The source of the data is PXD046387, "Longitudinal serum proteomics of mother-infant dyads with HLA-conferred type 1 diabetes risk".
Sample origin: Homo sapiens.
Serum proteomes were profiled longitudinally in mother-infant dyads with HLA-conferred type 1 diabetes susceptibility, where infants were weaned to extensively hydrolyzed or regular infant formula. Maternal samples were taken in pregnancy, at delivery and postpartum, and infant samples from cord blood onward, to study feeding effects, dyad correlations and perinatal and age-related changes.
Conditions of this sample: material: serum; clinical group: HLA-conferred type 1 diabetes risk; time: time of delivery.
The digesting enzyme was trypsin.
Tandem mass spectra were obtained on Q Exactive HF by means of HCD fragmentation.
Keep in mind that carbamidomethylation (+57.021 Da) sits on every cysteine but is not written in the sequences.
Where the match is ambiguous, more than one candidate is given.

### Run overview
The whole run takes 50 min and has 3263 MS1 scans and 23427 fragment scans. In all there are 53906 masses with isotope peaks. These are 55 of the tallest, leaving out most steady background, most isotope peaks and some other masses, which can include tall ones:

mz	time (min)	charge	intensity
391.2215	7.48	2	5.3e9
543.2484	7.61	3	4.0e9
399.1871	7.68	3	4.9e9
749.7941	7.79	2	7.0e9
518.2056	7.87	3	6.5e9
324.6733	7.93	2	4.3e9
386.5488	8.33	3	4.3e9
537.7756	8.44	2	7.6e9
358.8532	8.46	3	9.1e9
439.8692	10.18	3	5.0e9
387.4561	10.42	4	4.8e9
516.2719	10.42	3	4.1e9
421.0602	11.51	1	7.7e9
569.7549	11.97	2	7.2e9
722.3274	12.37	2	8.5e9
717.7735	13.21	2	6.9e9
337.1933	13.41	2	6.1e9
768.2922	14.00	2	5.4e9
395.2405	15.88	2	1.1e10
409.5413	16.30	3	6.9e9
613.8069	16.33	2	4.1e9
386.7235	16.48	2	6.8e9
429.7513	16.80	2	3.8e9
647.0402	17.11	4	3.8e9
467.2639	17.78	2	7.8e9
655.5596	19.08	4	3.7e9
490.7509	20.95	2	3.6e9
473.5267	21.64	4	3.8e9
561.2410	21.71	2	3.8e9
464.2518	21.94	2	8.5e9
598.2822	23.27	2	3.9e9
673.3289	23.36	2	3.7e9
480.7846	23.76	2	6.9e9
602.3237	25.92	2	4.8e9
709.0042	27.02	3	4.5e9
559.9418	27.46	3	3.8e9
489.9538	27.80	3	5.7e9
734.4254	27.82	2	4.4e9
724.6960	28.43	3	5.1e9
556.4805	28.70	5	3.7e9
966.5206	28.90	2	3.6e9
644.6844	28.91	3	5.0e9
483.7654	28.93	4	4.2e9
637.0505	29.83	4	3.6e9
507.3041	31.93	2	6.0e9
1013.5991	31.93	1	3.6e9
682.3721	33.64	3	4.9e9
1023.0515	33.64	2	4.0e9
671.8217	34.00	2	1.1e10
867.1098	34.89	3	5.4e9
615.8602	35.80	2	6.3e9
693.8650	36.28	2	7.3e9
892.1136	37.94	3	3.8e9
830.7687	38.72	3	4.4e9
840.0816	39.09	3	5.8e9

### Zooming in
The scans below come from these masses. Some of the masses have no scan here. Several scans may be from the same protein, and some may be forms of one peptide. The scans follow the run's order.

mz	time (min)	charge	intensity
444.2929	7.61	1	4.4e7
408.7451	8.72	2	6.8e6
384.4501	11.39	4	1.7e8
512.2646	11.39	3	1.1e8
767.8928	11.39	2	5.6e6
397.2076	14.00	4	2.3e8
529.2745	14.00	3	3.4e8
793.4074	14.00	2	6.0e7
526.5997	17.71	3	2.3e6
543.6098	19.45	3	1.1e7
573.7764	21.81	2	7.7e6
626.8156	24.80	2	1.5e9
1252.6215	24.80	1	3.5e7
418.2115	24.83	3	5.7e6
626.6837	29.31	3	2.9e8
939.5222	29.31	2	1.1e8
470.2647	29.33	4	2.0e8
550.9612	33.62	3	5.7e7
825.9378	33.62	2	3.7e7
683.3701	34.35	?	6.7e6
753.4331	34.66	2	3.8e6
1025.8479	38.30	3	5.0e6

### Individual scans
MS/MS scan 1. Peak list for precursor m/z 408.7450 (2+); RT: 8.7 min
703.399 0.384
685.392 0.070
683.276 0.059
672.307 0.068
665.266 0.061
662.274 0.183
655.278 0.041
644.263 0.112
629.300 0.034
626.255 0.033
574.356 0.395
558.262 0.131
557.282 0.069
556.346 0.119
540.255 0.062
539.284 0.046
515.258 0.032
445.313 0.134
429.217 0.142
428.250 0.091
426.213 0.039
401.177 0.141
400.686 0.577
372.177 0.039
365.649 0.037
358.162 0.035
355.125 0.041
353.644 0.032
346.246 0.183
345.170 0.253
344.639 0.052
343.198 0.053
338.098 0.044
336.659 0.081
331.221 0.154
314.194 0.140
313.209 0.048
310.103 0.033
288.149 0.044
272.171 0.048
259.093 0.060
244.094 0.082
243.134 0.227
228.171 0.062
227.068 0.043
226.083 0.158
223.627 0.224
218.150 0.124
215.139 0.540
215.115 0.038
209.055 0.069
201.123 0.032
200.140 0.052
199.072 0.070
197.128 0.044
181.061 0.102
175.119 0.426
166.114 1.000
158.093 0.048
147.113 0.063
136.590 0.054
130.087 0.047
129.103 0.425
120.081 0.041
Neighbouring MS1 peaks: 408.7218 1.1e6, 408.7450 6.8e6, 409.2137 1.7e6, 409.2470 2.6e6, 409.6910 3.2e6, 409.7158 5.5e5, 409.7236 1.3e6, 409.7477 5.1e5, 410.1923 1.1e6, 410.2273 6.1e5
Annotation:
mz,ion
215.139,a2
129.103,y1-H2O
574.356,y5
703.399,y6
243.134,b2
346.246,y3
445.313,y4
218.150,y2
556.346,y5-H2O
428.250,internal-EVKA
685.392,y6-H2O
147.113,y1
343.198,y6-H2O 2+
200.140,y2-H2O
130.087,y1-NH3
372.177,b3
358.162,internal-EEV
201.123,y2-NH3
Best hit: LEEVKAK
Posterior probability: 0.99

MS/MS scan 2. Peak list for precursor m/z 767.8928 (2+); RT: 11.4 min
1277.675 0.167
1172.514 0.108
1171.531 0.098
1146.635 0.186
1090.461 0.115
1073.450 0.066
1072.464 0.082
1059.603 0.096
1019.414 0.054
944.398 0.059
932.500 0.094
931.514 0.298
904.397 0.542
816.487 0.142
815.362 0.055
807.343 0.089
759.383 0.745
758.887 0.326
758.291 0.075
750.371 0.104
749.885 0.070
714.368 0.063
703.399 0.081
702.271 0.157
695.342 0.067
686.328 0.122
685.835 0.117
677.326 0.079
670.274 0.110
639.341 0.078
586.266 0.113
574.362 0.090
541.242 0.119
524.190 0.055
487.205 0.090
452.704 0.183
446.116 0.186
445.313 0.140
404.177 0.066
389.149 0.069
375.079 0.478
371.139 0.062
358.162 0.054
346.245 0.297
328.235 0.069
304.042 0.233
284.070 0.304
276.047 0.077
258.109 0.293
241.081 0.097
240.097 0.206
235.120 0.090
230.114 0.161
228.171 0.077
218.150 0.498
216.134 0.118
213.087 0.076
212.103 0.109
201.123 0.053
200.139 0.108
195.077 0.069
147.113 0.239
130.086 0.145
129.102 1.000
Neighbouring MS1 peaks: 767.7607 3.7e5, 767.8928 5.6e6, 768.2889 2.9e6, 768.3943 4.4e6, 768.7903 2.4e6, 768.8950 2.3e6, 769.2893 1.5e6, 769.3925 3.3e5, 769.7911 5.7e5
Against scan 1, the neutral mass is about 718.30 Da heavier. The peaks in common include scan 1's y1, y2, y3, y4, y5 and y6. Moved by the same mass: scan 1's b3 to 1090.461 (b9 here).
Annotation:
mz,ion
129.102,y1-H2O
759.383,precursor-NH3 2+
218.150,y2
758.887,precursor-H2O 2+
931.514,y8
346.245,y3
258.109,b2
147.113,y1
240.097,b2-H2O
1146.635,y10
1277.675,y11
230.114,a2
702.271,b6-NH3
130.086,y1-NH3
816.487,y7
445.313,y4
686.328,b12-NH3 2+
216.134,internal-SK
685.835,b12-H2O 2+
1090.461,b9
586.266,b5-H2O
1172.514,b10-NH3
200.139,y2-H2O
1171.531,b10-H2O
241.081,b2-NH3
1059.603,y9
487.205,internal-DLEE
574.362,y5
1072.464,b9-H2O
703.399,y6
639.341,y11 2+
228.171,internal-VK
389.149,b3
328.235,y3-H2O
695.342,y12-NH3 2+
1073.450,b9-NH3
371.139,b3-H2O
944.398,b8-NH3
815.362,b7-NH3
358.162,internal-DLE
201.123,y2-NH3
Best hit: QEMSKDLEEVKAK
Posterior probability: 0.99

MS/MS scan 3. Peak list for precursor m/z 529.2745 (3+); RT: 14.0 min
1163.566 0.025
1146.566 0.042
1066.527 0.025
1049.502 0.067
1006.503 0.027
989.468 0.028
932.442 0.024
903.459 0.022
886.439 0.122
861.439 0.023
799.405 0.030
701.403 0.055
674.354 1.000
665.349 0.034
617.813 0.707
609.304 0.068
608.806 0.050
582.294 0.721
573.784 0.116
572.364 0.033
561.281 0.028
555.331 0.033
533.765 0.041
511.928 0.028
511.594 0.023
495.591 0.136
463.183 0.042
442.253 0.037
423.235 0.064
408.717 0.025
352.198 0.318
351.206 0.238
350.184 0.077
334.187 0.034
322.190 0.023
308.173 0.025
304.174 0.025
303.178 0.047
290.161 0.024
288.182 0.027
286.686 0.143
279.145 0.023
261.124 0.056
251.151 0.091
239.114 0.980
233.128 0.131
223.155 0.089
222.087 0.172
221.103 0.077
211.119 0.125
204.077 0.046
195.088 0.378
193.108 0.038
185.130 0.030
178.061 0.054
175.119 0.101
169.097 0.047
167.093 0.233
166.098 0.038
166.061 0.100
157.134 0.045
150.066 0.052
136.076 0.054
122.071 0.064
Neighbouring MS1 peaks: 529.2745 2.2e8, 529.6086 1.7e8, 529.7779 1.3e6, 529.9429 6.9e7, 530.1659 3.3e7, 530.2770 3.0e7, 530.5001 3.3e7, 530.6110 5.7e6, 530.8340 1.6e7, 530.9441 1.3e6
Annotation:
mz,ion
674.354,y11 2+
239.114,b2
582.294,y9 2+
617.813,y10 2+
352.198,b3
351.206,y5 2+
286.686,y4 2+
495.591,y12 3+
233.128,internal-PY-CO
211.119,a2
886.439,y7-NH3
573.784,y9-NH3 2+
175.119,y1
251.151,internal-HL
223.155,internal-HL-CO
221.103,b2-H2O
609.304,y10-NH3 2+
1049.502,y8-NH3
423.235,b4
261.124,internal-PY
701.403,y5
136.076,immonium Y
608.806,y10-H2O 2+
303.178,y2
169.097,internal-AP
157.134,internal-LA-CO
463.183,internal-PYSD
533.765,y8 2+
442.253,y3-NH3
334.187,b3-H2O
555.331,y4-NH3
572.364,y4
185.130,internal-LA
799.405,y6-NH3
1066.527,y8
408.717,y6 2+
322.190,internal-HLA
903.459,y7
Best hit: THLAPYSDELRQR
Posterior probability: 0.99

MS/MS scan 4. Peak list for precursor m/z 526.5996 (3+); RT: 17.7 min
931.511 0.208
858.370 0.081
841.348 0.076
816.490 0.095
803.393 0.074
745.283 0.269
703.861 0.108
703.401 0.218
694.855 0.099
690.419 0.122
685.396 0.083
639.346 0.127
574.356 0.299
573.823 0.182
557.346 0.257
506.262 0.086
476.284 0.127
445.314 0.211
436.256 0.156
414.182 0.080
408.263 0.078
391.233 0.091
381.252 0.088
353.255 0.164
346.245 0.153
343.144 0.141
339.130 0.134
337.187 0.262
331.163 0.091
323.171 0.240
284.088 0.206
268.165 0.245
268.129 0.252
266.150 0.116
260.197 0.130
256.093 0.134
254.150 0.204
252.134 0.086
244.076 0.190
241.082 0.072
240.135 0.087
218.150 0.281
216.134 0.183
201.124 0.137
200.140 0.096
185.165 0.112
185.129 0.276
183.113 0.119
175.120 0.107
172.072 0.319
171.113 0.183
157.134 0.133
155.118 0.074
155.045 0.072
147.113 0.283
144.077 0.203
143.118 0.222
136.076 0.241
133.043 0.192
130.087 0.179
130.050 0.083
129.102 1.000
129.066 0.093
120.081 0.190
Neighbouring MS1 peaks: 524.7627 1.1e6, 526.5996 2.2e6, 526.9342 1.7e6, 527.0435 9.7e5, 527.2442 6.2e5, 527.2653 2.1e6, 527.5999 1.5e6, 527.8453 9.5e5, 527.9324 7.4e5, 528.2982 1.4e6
Against scan 2, the neutral mass is about 43.01 Da heavier. Recurring here: that scan's y2, y3, y4, y5, y6, y7, y8 and y11 2+.
Annotation:
mz,ion
129.102,y1-H2O
172.072,b1
574.356,y5
147.113,y1
218.150,y2
745.283,b6-NH3
703.401,y6
445.314,y4
931.511,y8
284.088,b2-NH3
144.077,a1
573.823,y10 2+
130.087,y1-NH3
346.245,y3
201.124,y2-NH3
639.346,y11 2+
703.861,y12 2+
694.855,y12-H2O 2+
200.140,y2-H2O
816.490,y7
331.163,internal-SKD
685.396,y6-H2O
858.370,b7-NH3
Best hit: (carb)-QEMSKDLEEVKAK
Posterior probability: 0.85

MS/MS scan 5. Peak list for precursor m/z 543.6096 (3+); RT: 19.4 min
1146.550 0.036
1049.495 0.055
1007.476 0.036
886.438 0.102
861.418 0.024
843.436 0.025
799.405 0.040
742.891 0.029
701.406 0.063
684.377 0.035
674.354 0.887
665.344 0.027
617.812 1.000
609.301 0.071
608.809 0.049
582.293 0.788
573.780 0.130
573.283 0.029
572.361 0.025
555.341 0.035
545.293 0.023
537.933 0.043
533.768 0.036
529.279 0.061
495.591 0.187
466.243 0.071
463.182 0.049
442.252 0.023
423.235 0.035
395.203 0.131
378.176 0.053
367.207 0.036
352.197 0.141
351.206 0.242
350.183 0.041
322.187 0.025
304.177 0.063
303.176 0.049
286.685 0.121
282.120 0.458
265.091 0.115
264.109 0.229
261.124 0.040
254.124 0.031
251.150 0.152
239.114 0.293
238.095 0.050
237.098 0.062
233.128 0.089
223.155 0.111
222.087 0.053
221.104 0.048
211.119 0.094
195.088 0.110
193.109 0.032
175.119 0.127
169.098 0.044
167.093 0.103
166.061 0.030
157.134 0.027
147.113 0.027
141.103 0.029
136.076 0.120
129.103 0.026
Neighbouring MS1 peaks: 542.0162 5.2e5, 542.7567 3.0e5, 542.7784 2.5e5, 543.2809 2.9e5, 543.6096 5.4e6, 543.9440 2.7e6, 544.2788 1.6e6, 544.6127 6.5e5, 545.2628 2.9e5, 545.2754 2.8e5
Relative to scan 3, this peptide measures about 43.01 Da heavier. The peaks in common include scan 3's y4 2+, y5, y5 2+, y8 2+, y9 2+, y10 2+, y11 2+ and y12 3+. Moved by the same mass: that scan's b2 to 282.120, b3 to 395.203, b4 to 466.243.
Annotation:
mz,ion
617.812,y10 2+
674.354,y11 2+
582.293,y9 2+
282.120,b2
351.206,y5 2+
264.109,b2-H2O
495.591,y12 3+
251.150,internal-HL
395.203,b3
573.780,y9-NH3 2+
175.119,y1
286.685,y4 2+
136.076,immonium Y
223.155,internal-HL-CO
886.438,y7-NH3
233.128,internal-PY-CO
466.243,b4
609.301,y10-NH3 2+
701.406,y5
1049.495,y8-NH3
463.182,internal-PYSD
608.809,y10-H2O 2+
303.176,y2
169.098,internal-AP
537.933,precursor-NH3 3+
799.405,y6-NH3
261.124,internal-PY
1146.550,y9-NH3
367.207,a3
533.768,y8 2+
555.341,y4-NH3
684.377,y5-NH3
254.124,a2
573.283,y9-H2O 2+
742.891,y12 2+
141.103,internal-AP-CO
665.344,y11-H2O 2+
322.187,internal-HLA
572.361,y4
442.252,y3-NH3
Best hit: (carb)-THLAPYSDELRQR
Posterior probability: 0.90

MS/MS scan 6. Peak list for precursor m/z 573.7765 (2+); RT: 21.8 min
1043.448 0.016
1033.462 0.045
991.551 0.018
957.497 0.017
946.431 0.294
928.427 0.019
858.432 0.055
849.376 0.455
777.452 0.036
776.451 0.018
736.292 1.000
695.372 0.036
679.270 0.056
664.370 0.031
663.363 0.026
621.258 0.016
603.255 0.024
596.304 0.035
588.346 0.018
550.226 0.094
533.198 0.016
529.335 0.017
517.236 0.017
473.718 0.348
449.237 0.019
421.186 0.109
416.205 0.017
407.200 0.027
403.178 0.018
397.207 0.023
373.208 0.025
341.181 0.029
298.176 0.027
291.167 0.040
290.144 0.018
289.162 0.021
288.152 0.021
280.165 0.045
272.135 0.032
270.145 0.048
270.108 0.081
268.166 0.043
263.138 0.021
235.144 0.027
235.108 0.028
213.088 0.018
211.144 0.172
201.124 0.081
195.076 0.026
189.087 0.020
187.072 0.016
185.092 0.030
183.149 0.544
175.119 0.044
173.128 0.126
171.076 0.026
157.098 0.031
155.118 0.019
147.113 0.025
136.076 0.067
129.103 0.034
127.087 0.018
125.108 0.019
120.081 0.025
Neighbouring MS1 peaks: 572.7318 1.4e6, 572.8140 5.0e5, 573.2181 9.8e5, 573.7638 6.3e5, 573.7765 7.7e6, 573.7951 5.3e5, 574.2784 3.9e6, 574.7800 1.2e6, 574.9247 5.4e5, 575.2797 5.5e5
Annotation:
mz,ion
736.292,y6
183.149,internal-PL-CO
849.376,y7
473.718,y8 2+
946.431,y8
211.144,internal-PL
173.128,a2
421.186,y3
550.226,y4
201.124,b2
679.270,y5
1033.462,y9
280.165,b3-H2O
268.166,internal-PLG
272.135,y2-H2O
157.098,internal-SP-CO
185.092,internal-SP
298.176,b3
397.207,internal-PLGE
928.427,y8-H2O
403.178,y3-H2O
290.144,y2
517.236,y9 2+
187.072,internal-GE
533.198,y4-NH3
Best hit: LSPLGEEMRD
Posterior probability: 0.99

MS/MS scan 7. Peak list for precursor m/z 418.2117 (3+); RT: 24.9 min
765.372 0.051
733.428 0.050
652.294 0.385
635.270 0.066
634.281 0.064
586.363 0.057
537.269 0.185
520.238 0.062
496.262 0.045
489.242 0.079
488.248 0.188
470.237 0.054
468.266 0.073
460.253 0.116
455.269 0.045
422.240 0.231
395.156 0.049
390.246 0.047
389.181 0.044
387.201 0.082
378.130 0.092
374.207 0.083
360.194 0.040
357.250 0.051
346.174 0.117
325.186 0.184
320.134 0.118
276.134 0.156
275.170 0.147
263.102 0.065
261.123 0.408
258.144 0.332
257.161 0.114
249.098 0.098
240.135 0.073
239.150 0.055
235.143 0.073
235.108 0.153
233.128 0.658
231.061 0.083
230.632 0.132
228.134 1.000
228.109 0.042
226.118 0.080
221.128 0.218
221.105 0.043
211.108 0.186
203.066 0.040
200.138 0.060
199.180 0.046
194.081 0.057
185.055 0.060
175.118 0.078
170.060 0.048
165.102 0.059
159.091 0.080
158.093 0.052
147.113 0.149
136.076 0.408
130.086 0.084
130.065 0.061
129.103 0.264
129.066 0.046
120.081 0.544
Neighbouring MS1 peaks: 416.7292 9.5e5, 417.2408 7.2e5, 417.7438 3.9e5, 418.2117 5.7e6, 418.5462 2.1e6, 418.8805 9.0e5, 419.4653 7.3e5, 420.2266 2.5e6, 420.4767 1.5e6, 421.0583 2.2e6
Annotation:
mz,ion
228.134,b2
233.128,internal-PY-CO
120.081,immonium F
136.076,immonium Y
261.123,internal-PY
652.294,y5
258.144,y2-NH3
129.103,y1-H2O
422.240,y3
488.248,b4
211.108,b2-NH3
537.269,y4
325.186,b3
276.134,internal-FQ
235.108,internal-DF-CO
147.113,y1
275.170,y2
460.253,a4
257.161,y2-H2O
378.130,internal-DDF
130.086,y1-NH3
374.207,internal-PYL
231.061,internal-DD
226.118,internal-QP
635.270,y5-NH3
263.102,internal-DF
634.281,y5-H2O
520.238,y4-NH3
200.138,a2
470.237,b4-H2O
765.372,y6
389.181,internal-QPY
203.066,internal-DD-CO
Best hit: VQPYLDDFQK
Posterior probability: 0.99

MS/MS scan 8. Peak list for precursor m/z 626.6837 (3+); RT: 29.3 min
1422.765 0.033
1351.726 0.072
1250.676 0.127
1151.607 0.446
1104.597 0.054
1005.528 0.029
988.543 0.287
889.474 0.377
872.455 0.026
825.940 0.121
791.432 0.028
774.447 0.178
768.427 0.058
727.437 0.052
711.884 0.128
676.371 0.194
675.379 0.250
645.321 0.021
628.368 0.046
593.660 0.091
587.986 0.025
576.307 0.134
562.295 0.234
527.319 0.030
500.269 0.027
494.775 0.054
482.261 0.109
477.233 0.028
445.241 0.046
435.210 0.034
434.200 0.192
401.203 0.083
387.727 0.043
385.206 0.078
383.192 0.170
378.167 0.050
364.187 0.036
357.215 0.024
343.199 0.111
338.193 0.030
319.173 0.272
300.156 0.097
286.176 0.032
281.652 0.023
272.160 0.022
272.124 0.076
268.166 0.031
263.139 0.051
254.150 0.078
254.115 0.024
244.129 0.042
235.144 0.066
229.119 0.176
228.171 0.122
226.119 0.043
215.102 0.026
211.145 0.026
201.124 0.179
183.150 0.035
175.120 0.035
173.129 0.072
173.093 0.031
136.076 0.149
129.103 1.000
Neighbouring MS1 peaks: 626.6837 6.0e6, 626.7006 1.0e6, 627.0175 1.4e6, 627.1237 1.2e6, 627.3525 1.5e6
Annotation:
mz,ion
1151.607,y10
889.474,y8
988.543,y9
319.173,y3
675.379,y6
562.295,y5
676.371,y12 2+
434.200,y4
201.124,internal-TV
774.447,y7
229.119,internal-DL
136.076,immonium Y
576.307,y10 2+
711.884,y13 2+
1250.676,y11
228.171,b2
825.940,y15 2+
343.199,b3
300.156,internal-DLA
593.660,y16 3+
401.203,internal-DLAT
254.150,internal-ATV-H2O
173.129,internal-TV-CO
1351.726,y12
235.144,internal-VY-CO
768.427,y14 2+
1104.597,b10
494.775,y9 2+
727.437,b7
263.139,internal-VY
378.167,internal-YVD
445.241,y8 2+
628.368,b6
387.727,y7 2+
244.129,internal-KD
364.187,internal-TVY
175.120,y1
1422.765,y13
286.176,internal-LAT
173.093,internal-AT
268.166,internal-LAT-H2O
338.193,y6 2+
527.319,b5
477.233,internal-VYVD
215.102,internal-VD
211.145,b2-NH3
872.455,y8-NH3
357.215,internal-KDL
281.652,y5 2+
272.160,internal-ATV
Best hit: VKDLATVYVDVLKDSGR
Posterior probability: 0.99

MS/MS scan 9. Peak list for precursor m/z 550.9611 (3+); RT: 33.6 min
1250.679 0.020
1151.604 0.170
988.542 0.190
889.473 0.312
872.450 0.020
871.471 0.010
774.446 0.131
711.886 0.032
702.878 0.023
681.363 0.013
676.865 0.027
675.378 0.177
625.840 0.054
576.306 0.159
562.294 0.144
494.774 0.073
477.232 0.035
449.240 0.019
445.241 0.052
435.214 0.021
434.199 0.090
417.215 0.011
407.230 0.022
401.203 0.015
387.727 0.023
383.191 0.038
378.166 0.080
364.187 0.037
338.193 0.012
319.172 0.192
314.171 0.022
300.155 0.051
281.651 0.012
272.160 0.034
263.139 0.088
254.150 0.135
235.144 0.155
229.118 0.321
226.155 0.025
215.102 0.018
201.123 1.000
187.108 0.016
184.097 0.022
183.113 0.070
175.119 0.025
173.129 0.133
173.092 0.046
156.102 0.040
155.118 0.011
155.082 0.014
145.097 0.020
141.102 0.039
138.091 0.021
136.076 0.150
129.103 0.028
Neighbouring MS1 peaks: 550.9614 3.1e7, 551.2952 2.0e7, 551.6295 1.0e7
Compared with scan 8, the neutral mass is about 227.17 Da lighter. The peaks in common include scan 8's y8, y8 2+, y9, y9 2+, y10, y10 2+, y11 and y13 2+. Moved by the same mass: scan 8's b5 to 300.155 (b3 here), b6 to 401.203 (b4 here).
Annotation:
mz,ion
201.123,a2
229.118,b2
889.473,y8
319.172,y3
988.542,y9
675.378,y6
1151.604,y10
576.306,y10 2+
235.144,internal-VY-CO
136.076,immonium Y
562.294,y5
774.446,y7
434.199,y4
263.139,internal-VY
378.166,internal-YVD
494.774,y9 2+
625.840,y11 2+
445.241,y8 2+
300.155,b3
173.092,internal-AT
383.191,b4-H2O
364.187,internal-TVY
477.232,internal-VYVD
272.160,a3
711.886,y13 2+
175.119,y1
387.727,y7 2+
702.878,y13-H2O 2+
314.171,internal-VDV
872.450,y8-NH3
1250.679,y11
145.097,internal-AT-CO
215.102,internal-VD
187.108,internal-VD-CO
401.203,b4
155.082,internal-AT-H2O
338.193,y6 2+
281.651,y5 2+
871.471,y8-H2O
Best hit: DLATVYVDVLKDSGR
Posterior probability: 0.99

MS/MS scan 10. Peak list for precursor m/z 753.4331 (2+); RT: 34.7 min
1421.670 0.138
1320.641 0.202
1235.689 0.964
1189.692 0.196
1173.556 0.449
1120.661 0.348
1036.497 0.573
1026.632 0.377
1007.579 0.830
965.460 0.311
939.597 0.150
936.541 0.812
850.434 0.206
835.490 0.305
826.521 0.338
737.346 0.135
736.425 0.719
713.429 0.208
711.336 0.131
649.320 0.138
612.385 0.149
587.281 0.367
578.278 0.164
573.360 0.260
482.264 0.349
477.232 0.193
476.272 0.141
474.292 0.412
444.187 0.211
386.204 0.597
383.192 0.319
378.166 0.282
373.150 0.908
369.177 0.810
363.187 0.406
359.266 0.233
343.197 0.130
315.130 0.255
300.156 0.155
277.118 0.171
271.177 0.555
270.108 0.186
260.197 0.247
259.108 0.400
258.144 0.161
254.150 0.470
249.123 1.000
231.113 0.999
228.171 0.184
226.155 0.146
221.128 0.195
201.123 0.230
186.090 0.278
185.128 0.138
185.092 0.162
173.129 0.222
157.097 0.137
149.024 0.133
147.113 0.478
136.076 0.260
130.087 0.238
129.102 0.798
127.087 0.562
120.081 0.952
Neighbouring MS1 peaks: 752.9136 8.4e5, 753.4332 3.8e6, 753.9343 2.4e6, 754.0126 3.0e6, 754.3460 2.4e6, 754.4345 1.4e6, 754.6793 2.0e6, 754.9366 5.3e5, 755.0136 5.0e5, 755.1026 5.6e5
Annotation:
mz,ion
1235.689,y11
1007.579,y9
936.541,y8
369.177,b3-NH3
129.102,y1-H2O
736.425,y6
386.204,b3
271.177,b2
147.113,y1
254.150,b2-NH3
474.292,y4
482.264,b4-NH3
1120.661,y10
835.490,y7
378.166,internal-YVD
136.076,immonium Y
573.360,y5
260.197,y2
130.087,y1-NH3
359.266,y3
477.232,internal-VYVD
300.156,internal-DLA
Best hit: VK(carb)DLATVYVDVLK
Posterior probability: 0.80
Could also be: (carb)-VKDLATVYVDVLK (prob. 0.10)
Positional isomers that this scan does not fully resolve.

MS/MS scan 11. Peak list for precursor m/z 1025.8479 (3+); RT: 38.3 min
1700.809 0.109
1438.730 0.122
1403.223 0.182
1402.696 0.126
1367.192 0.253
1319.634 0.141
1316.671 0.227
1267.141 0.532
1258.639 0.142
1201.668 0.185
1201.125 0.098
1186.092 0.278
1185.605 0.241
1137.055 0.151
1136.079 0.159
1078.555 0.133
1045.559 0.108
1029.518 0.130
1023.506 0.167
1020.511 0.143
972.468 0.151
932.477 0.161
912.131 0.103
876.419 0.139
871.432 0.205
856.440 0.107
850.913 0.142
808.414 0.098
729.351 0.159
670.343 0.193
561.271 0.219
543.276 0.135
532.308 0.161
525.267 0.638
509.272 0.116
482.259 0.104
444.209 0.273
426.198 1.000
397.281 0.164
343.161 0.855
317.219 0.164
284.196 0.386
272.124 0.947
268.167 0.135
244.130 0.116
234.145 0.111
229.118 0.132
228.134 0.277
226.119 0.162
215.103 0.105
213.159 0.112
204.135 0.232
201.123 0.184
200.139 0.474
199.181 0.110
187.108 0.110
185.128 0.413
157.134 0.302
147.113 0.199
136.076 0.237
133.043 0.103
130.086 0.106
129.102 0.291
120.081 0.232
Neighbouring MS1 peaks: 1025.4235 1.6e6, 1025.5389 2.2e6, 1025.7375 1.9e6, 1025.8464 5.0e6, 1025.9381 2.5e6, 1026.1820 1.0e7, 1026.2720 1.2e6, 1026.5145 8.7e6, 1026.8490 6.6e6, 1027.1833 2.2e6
Annotation:
mz,ion
426.198,b4-H2O
272.124,b2
343.161,b3
525.267,b5-H2O
1267.141,y23 2+
185.128,internal-LA
157.134,internal-LA-CO
129.102,y1-H2O
444.209,b4
1367.192,y25 2+
1185.605,y22 2+
136.076,immonium Y
204.135,y2
120.081,immonium F
1316.671,y24 2+
147.113,y1
201.123,internal-TV
1023.506,y10
317.219,y3
532.308,y6
1136.079,y21 2+
972.468,y18 2+
1020.511,y19-NH3 2+
850.913,y16 2+
543.276,b5
1078.555,y20 2+
1402.696,y26 2+
244.130,a2
213.159,internal-VL
187.108,y2-NH3
1700.809,y16
130.086,y1-NH3
215.103,internal-VD
808.414,y8
Best hit: (carb)-DLATVYVDVLKDSGRDYVSQFEGSALGK
Posterior probability: 0.85

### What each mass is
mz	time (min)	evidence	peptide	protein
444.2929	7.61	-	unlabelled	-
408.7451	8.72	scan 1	LEEVKAK	APOA1
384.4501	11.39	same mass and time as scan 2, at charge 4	QEMSKDLEEVKAK	APOA1
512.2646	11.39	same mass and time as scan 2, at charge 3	QEMSKDLEEVKAK	APOA1
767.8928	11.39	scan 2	QEMSKDLEEVKAK	APOA1
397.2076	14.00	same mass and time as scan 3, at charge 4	THLAPYSDELRQR	APOA1
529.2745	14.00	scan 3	THLAPYSDELRQR	APOA1
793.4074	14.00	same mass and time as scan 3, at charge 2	THLAPYSDELRQR	APOA1
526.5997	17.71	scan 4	(carb)-QEMSKDLEEVKAK	APOA1
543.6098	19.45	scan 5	(carb)-THLAPYSDELRQR	APOA1
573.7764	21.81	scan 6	LSPLGEEMRD	APOA1
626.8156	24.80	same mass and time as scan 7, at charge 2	VQPYLDDFQK	APOA1
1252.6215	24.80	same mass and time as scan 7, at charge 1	VQPYLDDFQK	APOA1
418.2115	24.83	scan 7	VQPYLDDFQK	APOA1
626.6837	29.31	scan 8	VKDLATVYVDVLKDSGR	APOA1
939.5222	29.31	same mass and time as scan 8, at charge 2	VKDLATVYVDVLKDSGR	APOA1
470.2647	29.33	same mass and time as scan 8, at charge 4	VKDLATVYVDVLKDSGR	APOA1
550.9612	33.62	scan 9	DLATVYVDVLKDSGR	APOA1
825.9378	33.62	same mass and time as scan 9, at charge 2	DLATVYVDVLKDSGR	APOA1
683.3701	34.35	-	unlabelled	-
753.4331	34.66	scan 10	VK(carb)DLATVYVDVLK (site uncertain)	APOA1
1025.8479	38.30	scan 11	(carb)-DLATVYVDVLKDSGRDYVSQFEGSALGK	APOA1

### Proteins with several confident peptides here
- Scans 1, 2, 3, 4, 5, 6, 7, 8, 9, 10 and 11: 9 peptides of Apolipoprotein A-I (APOA1, P02647). These scans cover residues 35-64, 108-130, 165-174 and 185-197 of its 267 residues.